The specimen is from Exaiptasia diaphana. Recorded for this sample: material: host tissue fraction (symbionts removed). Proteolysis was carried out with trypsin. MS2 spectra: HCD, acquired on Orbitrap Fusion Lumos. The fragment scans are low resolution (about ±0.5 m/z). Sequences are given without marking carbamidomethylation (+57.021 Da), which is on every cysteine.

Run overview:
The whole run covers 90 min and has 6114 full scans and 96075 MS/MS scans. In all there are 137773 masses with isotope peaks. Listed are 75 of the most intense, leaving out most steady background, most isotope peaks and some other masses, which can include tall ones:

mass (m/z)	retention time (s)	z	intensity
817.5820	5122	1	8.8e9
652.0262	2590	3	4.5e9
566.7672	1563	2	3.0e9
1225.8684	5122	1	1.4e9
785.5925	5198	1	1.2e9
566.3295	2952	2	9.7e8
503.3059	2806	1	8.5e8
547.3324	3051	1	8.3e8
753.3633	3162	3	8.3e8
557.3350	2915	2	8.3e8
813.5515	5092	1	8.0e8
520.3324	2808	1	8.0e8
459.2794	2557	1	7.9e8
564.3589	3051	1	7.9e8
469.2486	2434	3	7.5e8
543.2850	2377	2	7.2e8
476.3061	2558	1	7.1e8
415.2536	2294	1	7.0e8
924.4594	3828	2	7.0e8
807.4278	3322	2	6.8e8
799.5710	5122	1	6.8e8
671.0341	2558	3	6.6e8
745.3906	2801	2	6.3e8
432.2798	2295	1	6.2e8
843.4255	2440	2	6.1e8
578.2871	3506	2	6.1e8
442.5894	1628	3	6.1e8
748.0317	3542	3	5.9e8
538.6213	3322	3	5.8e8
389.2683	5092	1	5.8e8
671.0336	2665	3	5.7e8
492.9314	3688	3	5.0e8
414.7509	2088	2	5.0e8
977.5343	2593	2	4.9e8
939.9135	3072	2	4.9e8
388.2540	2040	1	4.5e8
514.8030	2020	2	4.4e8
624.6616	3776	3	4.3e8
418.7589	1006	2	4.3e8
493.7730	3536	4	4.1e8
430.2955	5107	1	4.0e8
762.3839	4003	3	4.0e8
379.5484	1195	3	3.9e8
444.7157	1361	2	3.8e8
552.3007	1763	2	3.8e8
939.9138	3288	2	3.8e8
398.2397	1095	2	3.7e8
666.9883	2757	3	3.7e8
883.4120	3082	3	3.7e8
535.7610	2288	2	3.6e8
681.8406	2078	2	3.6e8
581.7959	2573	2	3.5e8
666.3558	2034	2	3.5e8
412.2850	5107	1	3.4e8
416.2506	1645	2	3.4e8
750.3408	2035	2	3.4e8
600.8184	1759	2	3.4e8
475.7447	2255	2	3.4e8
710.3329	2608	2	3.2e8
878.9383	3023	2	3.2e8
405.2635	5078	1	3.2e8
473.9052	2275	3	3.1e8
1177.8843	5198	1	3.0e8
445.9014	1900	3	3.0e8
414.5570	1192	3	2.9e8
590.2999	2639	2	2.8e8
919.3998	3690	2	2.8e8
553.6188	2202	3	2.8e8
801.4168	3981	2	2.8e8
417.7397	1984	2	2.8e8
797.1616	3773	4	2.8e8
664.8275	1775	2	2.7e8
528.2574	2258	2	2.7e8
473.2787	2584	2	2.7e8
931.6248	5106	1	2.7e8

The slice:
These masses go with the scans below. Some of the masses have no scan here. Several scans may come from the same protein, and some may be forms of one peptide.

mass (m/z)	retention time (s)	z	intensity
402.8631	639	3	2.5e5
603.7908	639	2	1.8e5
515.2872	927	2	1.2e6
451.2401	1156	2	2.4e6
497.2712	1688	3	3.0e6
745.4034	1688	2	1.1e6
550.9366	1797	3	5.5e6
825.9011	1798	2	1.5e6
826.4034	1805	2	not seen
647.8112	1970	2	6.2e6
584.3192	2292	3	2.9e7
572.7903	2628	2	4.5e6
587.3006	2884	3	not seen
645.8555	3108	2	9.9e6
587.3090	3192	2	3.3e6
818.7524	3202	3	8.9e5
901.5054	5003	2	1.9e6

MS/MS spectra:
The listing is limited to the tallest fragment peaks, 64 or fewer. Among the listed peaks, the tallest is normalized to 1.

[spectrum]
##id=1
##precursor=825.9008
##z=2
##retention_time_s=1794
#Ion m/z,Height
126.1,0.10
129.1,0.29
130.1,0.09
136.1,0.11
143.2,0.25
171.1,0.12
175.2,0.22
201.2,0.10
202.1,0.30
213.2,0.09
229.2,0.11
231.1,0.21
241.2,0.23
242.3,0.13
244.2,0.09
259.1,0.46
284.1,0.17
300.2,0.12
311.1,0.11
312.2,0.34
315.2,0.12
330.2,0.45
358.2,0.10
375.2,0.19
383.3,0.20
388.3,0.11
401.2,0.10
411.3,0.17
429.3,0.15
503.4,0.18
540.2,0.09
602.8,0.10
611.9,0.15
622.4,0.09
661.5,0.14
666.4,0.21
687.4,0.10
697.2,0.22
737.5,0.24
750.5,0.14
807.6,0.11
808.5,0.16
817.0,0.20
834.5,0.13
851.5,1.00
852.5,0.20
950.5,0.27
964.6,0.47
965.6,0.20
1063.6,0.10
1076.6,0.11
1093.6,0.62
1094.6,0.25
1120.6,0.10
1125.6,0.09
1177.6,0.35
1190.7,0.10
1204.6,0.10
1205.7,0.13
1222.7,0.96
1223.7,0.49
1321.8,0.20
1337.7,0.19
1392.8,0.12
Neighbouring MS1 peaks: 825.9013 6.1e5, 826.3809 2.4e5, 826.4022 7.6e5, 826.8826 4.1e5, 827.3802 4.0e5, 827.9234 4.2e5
Best match: EEAVEEINAYKAER
Certainty: confident
Interpreted peaks:
| m/z | ion |
|---|---|
| 175.2 | y1 |
| 375.2 | y3 |
| 503.4 | y4 |
| 666.4 | y5 |
| 737.5 | y6 |
| 851.5 | y7 |
| 964.6 | y8 |
| 1093.6 | y9 |
| 1222.7 | y10 |
| 611.9 | y10++ |
| 1321.8 | y11 |
| 661.5 | y11++ |
| 1392.8 | y12 |
| 697.2 | y12++ |
| 259.1 | b2 |
| 330.2 | b3 |
| 429.3 | b4 |
| 687.4 | b6 |
| 358.2 | y3-NH3 |
| 834.5 | y7-NH3 |
| 1076.6 | y9-NH3 |
| 1204.6 | y10-H2O |
| 241.2 | b2-H2O |
| 312.2 | b3-H2O |
| 411.3 | b4-H2O |
| 540.2 | b5-H2O |
| 231.1 | a2 |
| 401.2 | a4 |
| 1120.6 | a10 |
| 817.0 | precursor-H2O++ |
| 136.1 | Imm-Y |
| 852.5 | y7 M+1 |
| 965.6 | y8 M+1 |
| 1094.6 | y9 M+1 |
| 1223.7 | y10 M+1 |

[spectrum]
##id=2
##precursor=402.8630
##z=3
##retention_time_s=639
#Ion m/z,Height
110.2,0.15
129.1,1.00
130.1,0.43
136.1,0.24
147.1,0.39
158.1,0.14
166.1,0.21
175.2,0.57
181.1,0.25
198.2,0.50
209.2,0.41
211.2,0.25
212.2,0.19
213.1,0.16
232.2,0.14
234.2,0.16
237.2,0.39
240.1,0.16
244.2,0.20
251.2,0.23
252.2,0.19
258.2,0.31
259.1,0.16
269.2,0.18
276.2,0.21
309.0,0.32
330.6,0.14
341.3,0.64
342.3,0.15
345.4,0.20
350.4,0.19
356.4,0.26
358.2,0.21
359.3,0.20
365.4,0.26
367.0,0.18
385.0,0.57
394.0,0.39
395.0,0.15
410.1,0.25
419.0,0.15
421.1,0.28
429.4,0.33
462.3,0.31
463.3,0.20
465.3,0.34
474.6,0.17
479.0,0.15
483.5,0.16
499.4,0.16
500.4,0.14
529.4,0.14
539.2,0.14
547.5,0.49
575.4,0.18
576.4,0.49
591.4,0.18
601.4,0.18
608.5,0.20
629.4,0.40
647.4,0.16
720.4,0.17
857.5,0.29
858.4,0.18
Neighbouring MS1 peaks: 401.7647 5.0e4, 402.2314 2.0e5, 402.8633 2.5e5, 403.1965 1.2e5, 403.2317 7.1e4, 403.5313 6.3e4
Best match: IHVHEEGEEK
Certainty: confident
Interpreted peaks:
| m/z | ion |
|---|---|
| 147.1 | y1 |
| 276.2 | y2 |
| 462.3 | y4 |
| 591.4 | y5 |
| 720.4 | y6 |
| 857.5 | y7 |
| 429.4 | y7++ |
| 479.0 | y8++ |
| 547.5 | y9++ |
| 251.2 | b2 |
| 350.4 | b3 |
| 244.2 | b4++ |
| 309.0 | b5++ |
| 129.1 | y1-H2O |
| 110.2 | Imm-H |
| 858.4 | y7 M+1 |

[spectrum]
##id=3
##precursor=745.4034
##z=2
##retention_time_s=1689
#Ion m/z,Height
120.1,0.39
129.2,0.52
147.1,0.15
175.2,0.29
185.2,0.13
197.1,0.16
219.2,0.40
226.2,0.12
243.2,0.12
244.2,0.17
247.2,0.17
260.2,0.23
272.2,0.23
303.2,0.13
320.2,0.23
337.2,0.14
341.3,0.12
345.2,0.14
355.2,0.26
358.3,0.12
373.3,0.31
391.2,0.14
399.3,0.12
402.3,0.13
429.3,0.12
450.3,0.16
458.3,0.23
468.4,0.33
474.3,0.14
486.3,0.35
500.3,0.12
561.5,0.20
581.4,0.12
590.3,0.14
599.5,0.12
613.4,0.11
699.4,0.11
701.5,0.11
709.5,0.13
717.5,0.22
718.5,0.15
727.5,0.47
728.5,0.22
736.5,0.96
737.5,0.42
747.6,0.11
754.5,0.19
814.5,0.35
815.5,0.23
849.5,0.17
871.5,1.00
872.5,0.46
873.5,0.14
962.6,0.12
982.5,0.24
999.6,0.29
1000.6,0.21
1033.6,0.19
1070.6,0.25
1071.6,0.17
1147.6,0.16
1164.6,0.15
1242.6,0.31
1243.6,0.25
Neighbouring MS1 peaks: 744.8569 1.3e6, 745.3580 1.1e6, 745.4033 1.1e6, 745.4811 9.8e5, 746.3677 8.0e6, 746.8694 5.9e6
Best match: KNDVALIPAGSNYK
Certainty: confident
Interpreted peaks:
| m/z | ion |
|---|---|
| 147.1 | y1 |
| 849.5 | y8 |
| 962.6 | y9 |
| 1033.6 | y10 |
| 243.2 | b2 |
| 358.3 | b3 |
| 754.5 | b7 |
| 129.2 | y1-H2O |
| 226.2 | b2-NH3 |
| 341.3 | b3-NH3 |
| 429.3 | a4 |
| 500.3 | a5 |
| 613.4 | a6 |

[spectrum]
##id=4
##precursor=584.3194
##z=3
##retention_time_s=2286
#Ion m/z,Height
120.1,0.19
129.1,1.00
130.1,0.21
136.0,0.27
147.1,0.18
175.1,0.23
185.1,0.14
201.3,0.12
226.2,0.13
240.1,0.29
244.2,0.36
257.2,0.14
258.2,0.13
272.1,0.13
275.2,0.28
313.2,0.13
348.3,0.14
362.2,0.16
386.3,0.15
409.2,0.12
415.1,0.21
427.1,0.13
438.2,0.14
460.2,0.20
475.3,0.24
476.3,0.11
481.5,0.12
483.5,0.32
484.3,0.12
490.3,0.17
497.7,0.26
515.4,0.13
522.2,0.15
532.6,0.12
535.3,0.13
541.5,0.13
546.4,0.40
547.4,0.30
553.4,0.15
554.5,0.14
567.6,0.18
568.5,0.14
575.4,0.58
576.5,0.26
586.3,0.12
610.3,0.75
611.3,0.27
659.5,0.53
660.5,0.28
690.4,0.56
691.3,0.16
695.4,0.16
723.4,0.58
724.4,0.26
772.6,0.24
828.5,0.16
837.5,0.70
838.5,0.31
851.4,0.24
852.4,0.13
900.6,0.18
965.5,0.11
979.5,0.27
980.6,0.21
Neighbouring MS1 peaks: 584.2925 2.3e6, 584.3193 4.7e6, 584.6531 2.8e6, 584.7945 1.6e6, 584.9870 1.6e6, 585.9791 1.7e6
Best match: (ac)-ASHSQGIQQLLAAEKK
Certainty: confident
Interpreted peaks:
| m/z | ion |
|---|---|
| 147.1 | y1 |
| 275.2 | y2 |
| 475.3 | y4 |
| 546.4 | y5 |
| 659.5 | y6 |
| 772.6 | y7 |
| 900.6 | y8 |
| 201.3 | b2 |
| 610.3 | b6 |
| 723.4 | b7 |
| 362.2 | b7++ |
| 851.4 | b8 |
| 979.5 | b9 |
| 490.3 | b9++ |
| 129.1 | y1-H2O |
| 386.3 | y3-H2O |
| 535.3 | b5-H2O |
| 481.5 | b9-H2O++ |
| 695.4 | a7 |
| 611.3 | b6 M+1 |
| 660.5 | y6 M+1 |
| 724.4 | b7 M+1 |
| 852.4 | b8 M+1 |
| 980.6 | b9 M+1 |

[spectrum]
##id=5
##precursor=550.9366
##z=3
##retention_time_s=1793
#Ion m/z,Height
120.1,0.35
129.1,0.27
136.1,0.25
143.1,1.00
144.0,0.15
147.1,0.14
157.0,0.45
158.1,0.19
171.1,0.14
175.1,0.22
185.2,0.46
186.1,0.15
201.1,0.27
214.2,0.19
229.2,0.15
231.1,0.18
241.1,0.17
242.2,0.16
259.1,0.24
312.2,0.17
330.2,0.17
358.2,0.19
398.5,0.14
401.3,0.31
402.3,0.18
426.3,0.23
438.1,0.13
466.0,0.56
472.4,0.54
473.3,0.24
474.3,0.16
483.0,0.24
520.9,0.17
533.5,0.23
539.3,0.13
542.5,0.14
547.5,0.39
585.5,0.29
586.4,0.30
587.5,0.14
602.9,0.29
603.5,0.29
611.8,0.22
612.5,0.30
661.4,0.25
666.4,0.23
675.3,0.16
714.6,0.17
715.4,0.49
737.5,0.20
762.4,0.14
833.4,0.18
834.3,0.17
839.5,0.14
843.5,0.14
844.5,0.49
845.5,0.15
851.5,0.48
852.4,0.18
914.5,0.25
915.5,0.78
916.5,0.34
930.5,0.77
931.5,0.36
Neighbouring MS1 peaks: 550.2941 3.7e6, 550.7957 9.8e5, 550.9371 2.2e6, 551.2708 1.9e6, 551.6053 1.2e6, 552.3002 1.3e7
The same neutral mass as scan 1, at another charge and at about the same time. The peaks in common include that scan's b2, b3, y1, y5, y6, y7, y10++ and y11++.
Best match: EEAVEEINAYKAER
Certainty: confident
Interpreted peaks:
| m/z | ion |
|---|---|
| 175.1 | y1 |
| 666.4 | y5 |
| 737.5 | y6 |
| 851.5 | y7 |
| 426.3 | y7++ |
| 483.0 | y8++ |
| 547.5 | y9++ |
| 611.8 | y10++ |
| 661.4 | y11++ |
| 259.1 | b2 |
| 330.2 | b3 |
| 914.5 | b8 |
| 358.2 | y3-NH3 |
| 241.1 | b2-H2O |
| 312.2 | b3-H2O |
| 231.1 | a2 |
| 136.1 | Imm-Y |
| 852.4 | y7 M+1 |

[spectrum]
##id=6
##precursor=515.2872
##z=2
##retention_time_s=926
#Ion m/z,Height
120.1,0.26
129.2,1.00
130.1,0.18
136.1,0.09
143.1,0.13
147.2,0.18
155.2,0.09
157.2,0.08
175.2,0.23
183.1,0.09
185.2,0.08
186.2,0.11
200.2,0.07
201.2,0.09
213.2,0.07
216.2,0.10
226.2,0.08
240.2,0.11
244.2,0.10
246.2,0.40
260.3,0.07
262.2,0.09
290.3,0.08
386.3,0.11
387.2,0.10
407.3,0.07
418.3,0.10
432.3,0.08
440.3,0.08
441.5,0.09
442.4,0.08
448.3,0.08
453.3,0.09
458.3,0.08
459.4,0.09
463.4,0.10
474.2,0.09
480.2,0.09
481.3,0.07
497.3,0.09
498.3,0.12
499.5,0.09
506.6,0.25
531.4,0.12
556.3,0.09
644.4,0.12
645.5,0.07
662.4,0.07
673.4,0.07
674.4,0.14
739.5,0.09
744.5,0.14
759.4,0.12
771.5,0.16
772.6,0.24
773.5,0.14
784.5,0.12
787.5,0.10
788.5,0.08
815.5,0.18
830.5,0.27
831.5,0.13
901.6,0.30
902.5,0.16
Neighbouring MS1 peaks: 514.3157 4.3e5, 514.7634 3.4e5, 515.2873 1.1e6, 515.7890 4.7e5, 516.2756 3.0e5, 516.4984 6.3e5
Best match: KAADLVADAR
Certainty: confident
Interpreted peaks:
| m/z | ion |
|---|---|
| 175.2 | y1 |
| 246.2 | y2 |
| 432.3 | y4 |
| 531.4 | y5 |
| 644.4 | y6 |
| 759.4 | y7 |
| 830.5 | y8 |
| 901.6 | y9 |
| 200.2 | b2 |
| 386.3 | b4 |
| 784.5 | b8 |
| 157.2 | y1-H2O |
| 183.1 | b2-NH3 |
| 506.6 | precursor-H2O++ |
| 831.5 | y8 M+1 |
| 902.5 | y9 M+1 |

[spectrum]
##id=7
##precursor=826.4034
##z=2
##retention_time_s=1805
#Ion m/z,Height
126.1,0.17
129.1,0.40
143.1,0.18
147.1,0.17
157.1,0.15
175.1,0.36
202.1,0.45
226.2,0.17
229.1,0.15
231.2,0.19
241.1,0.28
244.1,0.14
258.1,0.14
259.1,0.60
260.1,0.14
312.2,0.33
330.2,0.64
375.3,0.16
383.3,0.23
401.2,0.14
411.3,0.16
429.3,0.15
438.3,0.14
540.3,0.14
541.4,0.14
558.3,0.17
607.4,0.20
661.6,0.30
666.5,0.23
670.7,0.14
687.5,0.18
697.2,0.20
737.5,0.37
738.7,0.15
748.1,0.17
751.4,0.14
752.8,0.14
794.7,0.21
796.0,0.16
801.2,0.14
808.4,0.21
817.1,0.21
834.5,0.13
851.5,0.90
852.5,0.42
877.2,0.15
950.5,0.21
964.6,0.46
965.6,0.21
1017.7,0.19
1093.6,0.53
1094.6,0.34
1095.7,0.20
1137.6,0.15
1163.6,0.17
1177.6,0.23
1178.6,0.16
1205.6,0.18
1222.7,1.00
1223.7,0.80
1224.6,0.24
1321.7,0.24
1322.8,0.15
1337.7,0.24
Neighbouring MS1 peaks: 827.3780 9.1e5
Best match: EEAVEEINAYKAER as its M+1 isotope
Certainty: confident
Interpreted peaks:
| m/z | ion |
|---|---|
| 175.1 | y1 |
| 375.3 | y3 |
| 666.5 | y5 |
| 737.5 | y6 |
| 851.5 | y7 |
| 964.6 | y8 |
| 1093.6 | y9 |
| 1222.7 | y10 |
| 1321.7 | y11 |
| 661.6 | y11++ |
| 259.1 | b2 |
| 330.2 | b3 |
| 429.3 | b4 |
| 558.3 | b5 |
| 687.5 | b6 |
| 157.1 | y1-H2O |
| 1205.6 | y10-NH3 |
| 241.1 | b2-H2O |
| 312.2 | b3-H2O |
| 411.3 | b4-H2O |
| 540.3 | b5-H2O |
| 231.2 | a2 |
| 401.2 | a4 |
| 817.1 | precursor-H2O++ |
| 852.5 | y7 M+1 |
| 965.6 | y8 M+1 |
| 1094.6 | y9 M+1 |
| 1223.7 | y10 M+1 |
| 1322.8 | y11 M+1 |

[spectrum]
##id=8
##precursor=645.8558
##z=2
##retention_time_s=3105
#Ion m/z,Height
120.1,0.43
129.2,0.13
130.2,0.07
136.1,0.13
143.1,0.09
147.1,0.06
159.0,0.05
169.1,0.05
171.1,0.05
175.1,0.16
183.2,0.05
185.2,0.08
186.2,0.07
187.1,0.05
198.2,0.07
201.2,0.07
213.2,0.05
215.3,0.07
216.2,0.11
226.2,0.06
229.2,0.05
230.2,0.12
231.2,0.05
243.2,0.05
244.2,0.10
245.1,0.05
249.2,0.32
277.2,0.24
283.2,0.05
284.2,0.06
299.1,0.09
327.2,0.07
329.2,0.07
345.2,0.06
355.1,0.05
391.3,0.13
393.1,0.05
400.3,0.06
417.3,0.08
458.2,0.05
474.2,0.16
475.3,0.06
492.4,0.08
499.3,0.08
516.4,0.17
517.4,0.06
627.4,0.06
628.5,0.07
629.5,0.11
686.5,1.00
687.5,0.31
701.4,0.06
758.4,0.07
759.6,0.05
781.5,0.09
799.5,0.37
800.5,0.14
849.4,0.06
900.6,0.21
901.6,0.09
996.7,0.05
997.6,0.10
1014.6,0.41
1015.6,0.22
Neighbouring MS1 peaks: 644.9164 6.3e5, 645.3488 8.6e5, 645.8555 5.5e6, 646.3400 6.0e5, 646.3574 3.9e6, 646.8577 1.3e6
Best match: FENTIGLVIER
Certainty: confident
Interpreted peaks:
| m/z | ion |
|---|---|
| 175.1 | y1 |
| 417.3 | y3 |
| 516.4 | y4 |
| 629.5 | y5 |
| 686.5 | y6 |
| 799.5 | y7 |
| 900.6 | y8 |
| 1014.6 | y9 |
| 277.2 | b2 |
| 391.3 | b3 |
| 492.4 | b4 |
| 781.5 | y7-H2O |
| 996.7 | y9-H2O |
| 997.6 | y9-NH3 |
| 474.2 | b4-H2O |
| 758.4 | b7-NH3 |
| 249.2 | a2 |
| 517.4 | y4 M+1 |
| 687.5 | y6 M+1 |
| 800.5 | y7 M+1 |
| 901.6 | y8 M+1 |
| 1015.6 | y9 M+1 |

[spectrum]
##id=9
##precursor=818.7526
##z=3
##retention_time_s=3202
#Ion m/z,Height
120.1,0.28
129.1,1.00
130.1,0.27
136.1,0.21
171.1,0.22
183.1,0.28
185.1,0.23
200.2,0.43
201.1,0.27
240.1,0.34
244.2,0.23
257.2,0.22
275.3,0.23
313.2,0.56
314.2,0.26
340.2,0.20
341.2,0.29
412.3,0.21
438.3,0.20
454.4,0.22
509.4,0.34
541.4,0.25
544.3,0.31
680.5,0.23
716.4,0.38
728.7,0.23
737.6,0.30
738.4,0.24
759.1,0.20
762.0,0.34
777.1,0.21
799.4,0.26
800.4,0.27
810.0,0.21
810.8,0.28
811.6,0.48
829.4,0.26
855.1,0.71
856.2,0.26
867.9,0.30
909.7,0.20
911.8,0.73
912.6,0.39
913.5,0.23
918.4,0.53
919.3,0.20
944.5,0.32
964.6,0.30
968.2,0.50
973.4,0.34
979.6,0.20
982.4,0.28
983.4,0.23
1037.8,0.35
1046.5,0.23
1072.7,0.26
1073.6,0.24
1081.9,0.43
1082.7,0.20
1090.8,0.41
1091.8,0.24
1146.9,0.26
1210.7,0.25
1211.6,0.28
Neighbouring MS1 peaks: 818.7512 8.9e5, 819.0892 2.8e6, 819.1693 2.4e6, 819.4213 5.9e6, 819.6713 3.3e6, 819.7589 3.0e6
Best match: no peptide assigned

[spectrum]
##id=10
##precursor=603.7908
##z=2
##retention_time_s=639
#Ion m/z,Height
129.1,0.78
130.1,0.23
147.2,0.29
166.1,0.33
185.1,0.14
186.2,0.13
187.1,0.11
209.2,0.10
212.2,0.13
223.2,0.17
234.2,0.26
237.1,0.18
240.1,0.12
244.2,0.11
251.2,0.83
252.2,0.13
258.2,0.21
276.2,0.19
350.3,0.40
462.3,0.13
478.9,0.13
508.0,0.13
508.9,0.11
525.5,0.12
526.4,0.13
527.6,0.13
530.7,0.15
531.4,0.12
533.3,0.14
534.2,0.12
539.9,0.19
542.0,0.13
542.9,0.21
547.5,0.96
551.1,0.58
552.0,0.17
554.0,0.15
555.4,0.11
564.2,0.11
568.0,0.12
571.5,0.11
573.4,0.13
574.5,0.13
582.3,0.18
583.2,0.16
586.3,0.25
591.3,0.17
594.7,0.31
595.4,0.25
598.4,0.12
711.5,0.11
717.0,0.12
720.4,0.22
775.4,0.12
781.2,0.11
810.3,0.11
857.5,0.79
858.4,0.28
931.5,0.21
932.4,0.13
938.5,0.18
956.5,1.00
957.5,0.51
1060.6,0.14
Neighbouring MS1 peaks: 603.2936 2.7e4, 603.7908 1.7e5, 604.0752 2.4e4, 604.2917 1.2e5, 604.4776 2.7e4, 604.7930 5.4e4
The same neutral mass as scan 2, in a different charge state and at about the same time. Shared peaks include scan 2's y1, y2, y4, y5, y6, y7, y8++ and y9++.
Best match: IHVHEEGEEK
Certainty: confident
Interpreted peaks:
| m/z | ion |
|---|---|
| 147.2 | y1 |
| 276.2 | y2 |
| 462.3 | y4 |
| 591.3 | y5 |
| 720.4 | y6 |
| 857.5 | y7 |
| 956.5 | y8 |
| 478.9 | y8++ |
| 547.5 | y9++ |
| 251.2 | b2 |
| 350.3 | b3 |
| 931.5 | b8 |
| 1060.6 | b9 |
| 129.1 | y1-H2O |
| 258.2 | y2-H2O |
| 598.4 | b5-H2O |
| 223.2 | a2 |
| 594.7 | precursor-H2O++ |
| 858.4 | y7 M+1 |
| 932.4 | b8 M+1 |
| 957.5 | y8 M+1 |

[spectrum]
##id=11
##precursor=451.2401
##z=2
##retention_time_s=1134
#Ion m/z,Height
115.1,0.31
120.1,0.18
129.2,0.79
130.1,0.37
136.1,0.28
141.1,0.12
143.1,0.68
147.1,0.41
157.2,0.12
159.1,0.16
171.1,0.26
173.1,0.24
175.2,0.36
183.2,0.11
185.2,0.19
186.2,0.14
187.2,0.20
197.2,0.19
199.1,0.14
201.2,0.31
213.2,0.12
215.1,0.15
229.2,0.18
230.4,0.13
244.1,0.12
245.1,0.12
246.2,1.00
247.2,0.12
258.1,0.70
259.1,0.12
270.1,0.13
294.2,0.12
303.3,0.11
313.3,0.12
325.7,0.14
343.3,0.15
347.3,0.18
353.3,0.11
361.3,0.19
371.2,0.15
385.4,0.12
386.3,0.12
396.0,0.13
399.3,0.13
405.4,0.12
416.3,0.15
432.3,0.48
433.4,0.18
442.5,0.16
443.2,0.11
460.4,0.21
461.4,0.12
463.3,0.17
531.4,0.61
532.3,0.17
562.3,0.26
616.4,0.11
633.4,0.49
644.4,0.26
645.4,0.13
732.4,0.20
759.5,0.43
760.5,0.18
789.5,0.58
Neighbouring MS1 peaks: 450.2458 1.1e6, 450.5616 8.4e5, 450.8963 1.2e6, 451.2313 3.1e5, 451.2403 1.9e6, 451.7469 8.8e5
Against scan 6, this peptide measures about 128.09 Da lighter. The peaks in common include that scan's y1, y2, y4, y5, y6 and y7. Shifted by that mass: that scan's b4 to 258.1 (b3 here).
Best match: AADLVADAR
Certainty: confident
Interpreted peaks:
| m/z | ion |
|---|---|
| 175.2 | y1 |
| 246.2 | y2 |
| 361.3 | y3 |
| 432.3 | y4 |
| 531.4 | y5 |
| 644.4 | y6 |
| 759.5 | y7 |
| 143.1 | b2 |
| 258.1 | b3 |
| 371.2 | b4 |
| 157.2 | y1-H2O |
| 229.2 | y2-NH3 |
| 353.3 | b4-H2O |
| 115.1 | a2 |
| 442.5 | precursor-H2O++ |
| 433.4 | y4 M+1 |
| 532.3 | y5 M+1 |
| 645.4 | y6 M+1 |
| 760.5 | y7 M+1 |

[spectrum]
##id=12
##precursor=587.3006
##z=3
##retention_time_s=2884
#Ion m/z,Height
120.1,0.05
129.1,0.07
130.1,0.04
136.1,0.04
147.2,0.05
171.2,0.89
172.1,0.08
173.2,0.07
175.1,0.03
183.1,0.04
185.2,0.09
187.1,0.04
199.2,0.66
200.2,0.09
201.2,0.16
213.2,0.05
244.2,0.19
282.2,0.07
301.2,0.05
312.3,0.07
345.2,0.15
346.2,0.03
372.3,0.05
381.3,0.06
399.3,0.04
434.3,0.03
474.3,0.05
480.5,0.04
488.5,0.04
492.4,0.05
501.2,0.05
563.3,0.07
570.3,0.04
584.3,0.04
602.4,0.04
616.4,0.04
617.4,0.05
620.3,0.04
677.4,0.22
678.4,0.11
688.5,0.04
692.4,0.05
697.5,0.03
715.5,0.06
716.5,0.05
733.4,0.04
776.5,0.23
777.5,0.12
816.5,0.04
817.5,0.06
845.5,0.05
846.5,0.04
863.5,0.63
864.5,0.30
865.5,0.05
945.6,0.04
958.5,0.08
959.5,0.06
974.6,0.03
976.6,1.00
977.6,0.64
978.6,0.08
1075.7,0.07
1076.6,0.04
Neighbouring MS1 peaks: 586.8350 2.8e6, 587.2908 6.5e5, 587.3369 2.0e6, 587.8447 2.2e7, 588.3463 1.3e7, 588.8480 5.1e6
Best match: KDNKDADIVASQETPK as its M+1 isotope
Certainty: doubtful
Competing matches: QDYVNLYVDYLLNK (doubtful)
Interpreted peaks, taking the likeliest candidate:
| m/z | ion |
|---|---|
| 147.2 | y1 |
| 345.2 | y3 |
| 474.3 | y4 |
| 602.4 | y5 |
| 129.1 | y1-H2O |
| 244.2 | y2 or b2 |

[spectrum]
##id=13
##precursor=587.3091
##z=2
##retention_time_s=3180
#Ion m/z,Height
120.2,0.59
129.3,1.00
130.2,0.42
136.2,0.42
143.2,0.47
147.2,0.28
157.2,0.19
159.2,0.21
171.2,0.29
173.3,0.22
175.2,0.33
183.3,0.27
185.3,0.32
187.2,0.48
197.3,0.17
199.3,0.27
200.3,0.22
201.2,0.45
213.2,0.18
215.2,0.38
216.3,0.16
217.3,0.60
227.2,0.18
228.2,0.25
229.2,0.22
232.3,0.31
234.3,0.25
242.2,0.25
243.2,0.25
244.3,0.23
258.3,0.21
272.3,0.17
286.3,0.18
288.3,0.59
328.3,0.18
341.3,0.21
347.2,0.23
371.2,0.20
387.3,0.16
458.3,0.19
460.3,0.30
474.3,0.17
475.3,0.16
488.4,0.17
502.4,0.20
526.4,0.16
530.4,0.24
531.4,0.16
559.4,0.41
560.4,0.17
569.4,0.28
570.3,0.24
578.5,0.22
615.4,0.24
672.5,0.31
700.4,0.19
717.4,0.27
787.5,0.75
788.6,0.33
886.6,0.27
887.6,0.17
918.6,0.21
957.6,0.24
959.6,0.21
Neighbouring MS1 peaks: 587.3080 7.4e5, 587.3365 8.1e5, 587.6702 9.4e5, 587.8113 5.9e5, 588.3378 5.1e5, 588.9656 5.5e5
Best match: TDAVDLVLDGR
Certainty: confident
Interpreted peaks:
| m/z | ion |
|---|---|
| 175.2 | y1 |
| 232.3 | y2 |
| 347.2 | y3 |
| 460.3 | y4 |
| 559.4 | y5 |
| 672.5 | y6 |
| 787.5 | y7 |
| 886.6 | y8 |
| 957.6 | y9 |
| 217.3 | b2 |
| 288.3 | b3 |
| 387.3 | b4 |
| 502.4 | b5 |
| 615.4 | b6 |
| 157.2 | y1-H2O |
| 215.2 | y2-NH3 |
| 199.3 | b2-H2O |
| 474.3 | a5 |
| 578.5 | precursor-H2O++ |
| 560.4 | y5 M+1 |
| 788.6 | y7 M+1 |
| 887.6 | y8 M+1 |

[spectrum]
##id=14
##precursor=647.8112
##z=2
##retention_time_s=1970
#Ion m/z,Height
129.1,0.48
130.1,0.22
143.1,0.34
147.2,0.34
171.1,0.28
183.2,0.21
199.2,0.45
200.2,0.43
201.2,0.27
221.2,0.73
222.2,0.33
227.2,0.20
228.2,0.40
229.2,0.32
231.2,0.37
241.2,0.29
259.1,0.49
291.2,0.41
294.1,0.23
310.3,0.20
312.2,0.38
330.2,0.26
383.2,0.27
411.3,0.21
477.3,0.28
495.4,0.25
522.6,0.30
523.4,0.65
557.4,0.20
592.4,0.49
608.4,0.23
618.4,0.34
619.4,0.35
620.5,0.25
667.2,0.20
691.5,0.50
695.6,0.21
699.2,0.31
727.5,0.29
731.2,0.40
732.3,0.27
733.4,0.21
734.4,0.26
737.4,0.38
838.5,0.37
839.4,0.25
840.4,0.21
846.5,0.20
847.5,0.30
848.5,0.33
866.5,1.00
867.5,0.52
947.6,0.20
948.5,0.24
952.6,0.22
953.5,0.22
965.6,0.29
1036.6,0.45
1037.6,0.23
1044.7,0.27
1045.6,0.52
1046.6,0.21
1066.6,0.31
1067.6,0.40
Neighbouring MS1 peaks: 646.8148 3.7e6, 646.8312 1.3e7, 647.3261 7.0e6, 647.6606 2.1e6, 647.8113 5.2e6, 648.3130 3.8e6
Against scan 1, this peptide measures about 356.18 Da lighter. Shared peaks include that scan's b2 and b3. Shifted by that mass: that scan's y4 to 147.2 (y1 here), y5 to 310.3 (y2 here), y7 to 495.4 (y4 here), y8 to 608.4 (y5 here), y9 to 737.4 (y6 here).
Best match: EEAVEEINAYK
Certainty: confident
Interpreted peaks:
| m/z | ion |
|---|---|
| 147.2 | y1 |
| 310.3 | y2 |
| 495.4 | y4 |
| 608.4 | y5 |
| 737.4 | y6 |
| 866.5 | y7 |
| 965.6 | y8 |
| 1036.6 | y9 |
| 259.1 | b2 |
| 330.2 | b3 |
| 129.1 | y1-H2O |
| 477.3 | y4-H2O |
| 948.5 | y8-NH3 |
| 241.2 | b2-H2O |
| 312.2 | b3-H2O |
| 411.3 | b4-H2O |
| 231.2 | a2 |
| 867.5 | y7 M+1 |
| 1037.6 | y9 M+1 |

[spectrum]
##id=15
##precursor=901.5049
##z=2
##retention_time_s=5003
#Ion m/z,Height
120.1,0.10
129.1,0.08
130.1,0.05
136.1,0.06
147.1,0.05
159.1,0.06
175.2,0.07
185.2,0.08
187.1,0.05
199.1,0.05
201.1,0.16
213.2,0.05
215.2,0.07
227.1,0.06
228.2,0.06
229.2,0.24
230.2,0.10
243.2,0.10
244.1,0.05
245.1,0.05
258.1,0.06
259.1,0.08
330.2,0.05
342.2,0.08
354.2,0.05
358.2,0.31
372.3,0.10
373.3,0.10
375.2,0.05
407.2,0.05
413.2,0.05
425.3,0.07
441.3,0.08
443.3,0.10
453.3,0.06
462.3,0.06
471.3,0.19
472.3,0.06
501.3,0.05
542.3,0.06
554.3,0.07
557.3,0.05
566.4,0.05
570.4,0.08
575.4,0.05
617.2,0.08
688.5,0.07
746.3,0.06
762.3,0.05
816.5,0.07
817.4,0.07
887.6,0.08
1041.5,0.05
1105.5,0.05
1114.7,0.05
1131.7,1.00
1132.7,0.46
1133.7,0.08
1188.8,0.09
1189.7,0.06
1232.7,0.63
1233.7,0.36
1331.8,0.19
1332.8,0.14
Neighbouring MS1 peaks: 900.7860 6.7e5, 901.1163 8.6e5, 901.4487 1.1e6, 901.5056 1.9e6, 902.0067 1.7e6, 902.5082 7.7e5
Best match: VEELVTPFAQILSSLR
Certainty: confident
Interpreted peaks:
| m/z | ion |
|---|---|
| 175.2 | y1 |
| 375.2 | y3 |
| 462.3 | y4 |
| 575.4 | y5 |
| 688.5 | y6 |
| 816.5 | y7 |
| 887.6 | y8 |
| 1131.7 | y10 |
| 566.4 | y10++ |
| 1232.7 | y11 |
| 1331.8 | y12 |
| 229.2 | b2 |
| 358.2 | b3 |
| 471.3 | b4 |
| 570.4 | b5 |
| 453.3 | b4-H2O |
| 201.1 | a2 |
| 330.2 | a3 |
| 443.3 | a4 |
| 542.3 | a5 |
| 120.1 | Imm-F |
| 472.3 | b4 M+1 |
| 1132.7 | y10 M+1 |
| 1233.7 | y11 M+1 |
| 1332.8 | y12 M+1 |

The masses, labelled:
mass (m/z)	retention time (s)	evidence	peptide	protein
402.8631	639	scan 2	IHVHEEGEEK	3-hydroxyanthranilate 3,4-dioxygenase (A0A913WP72)
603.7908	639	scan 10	IHVHEEGEEK	3-hydroxyanthranilate 3,4-dioxygenase (A0A913WP72)
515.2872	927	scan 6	KAADLVADAR	V-type proton ATPase subunit G (A0A913X567)
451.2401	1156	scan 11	AADLVADAR	V-type proton ATPase subunit G (A0A913X567)
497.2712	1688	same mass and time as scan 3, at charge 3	KNDVALIPAGSNYK	3-hydroxyanthranilate 3,4-dioxygenase (A0A913WP72)
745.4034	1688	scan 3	KNDVALIPAGSNYK	3-hydroxyanthranilate 3,4-dioxygenase (A0A913WP72)
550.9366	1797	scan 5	EEAVEEINAYKAER	V-type proton ATPase subunit G (A0A913X567)
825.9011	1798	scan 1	EEAVEEINAYKAER	V-type proton ATPase subunit G (A0A913X567)
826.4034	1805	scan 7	EEAVEEINAYKAER as its M+1 isotope	V-type proton ATPase subunit G (A0A913X567)
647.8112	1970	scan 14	EEAVEEINAYK	V-type proton ATPase subunit G (A0A913X567)
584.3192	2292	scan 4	(ac)-ASHSQGIQQLLAAEKK	V-type proton ATPase subunit G (A0A913X567)
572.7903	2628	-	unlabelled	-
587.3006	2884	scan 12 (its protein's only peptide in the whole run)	KDNKDADIVASQETPK as its M+1 isotope (only a guess)	Chondroitin sulfate ABC exolyase (A0A913WSV9), if the peptide is right (rests on one peptide)
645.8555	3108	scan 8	FENTIGLVIER	3-hydroxyanthranilate 3,4-dioxygenase (A0A913WP72)
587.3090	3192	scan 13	TDAVDLVLDGR	ubiquitinyl hydrolase 1 (A0A913XTH7)
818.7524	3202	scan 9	unlabelled	-
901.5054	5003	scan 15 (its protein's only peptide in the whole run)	VEELVTPFAQILSSLR	Phosphodiesterase (A0A913WT47) (rests on one peptide)

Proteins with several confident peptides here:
- Scans 1, 4, 5, 6, 7, 11 and 14: 5 peptides of V-type proton ATPase subunit G (A0A913X567). These scans cover residues 2-26 and 38-51 of its 116 residues.
- Scans 2, 3, 8 and 10: 3 peptides of 3-hydroxyanthranilate 3,4-dioxygenase (A0A913WP72). These scans cover residues 119-129, 231-240 and 269-282 of its 303 residues.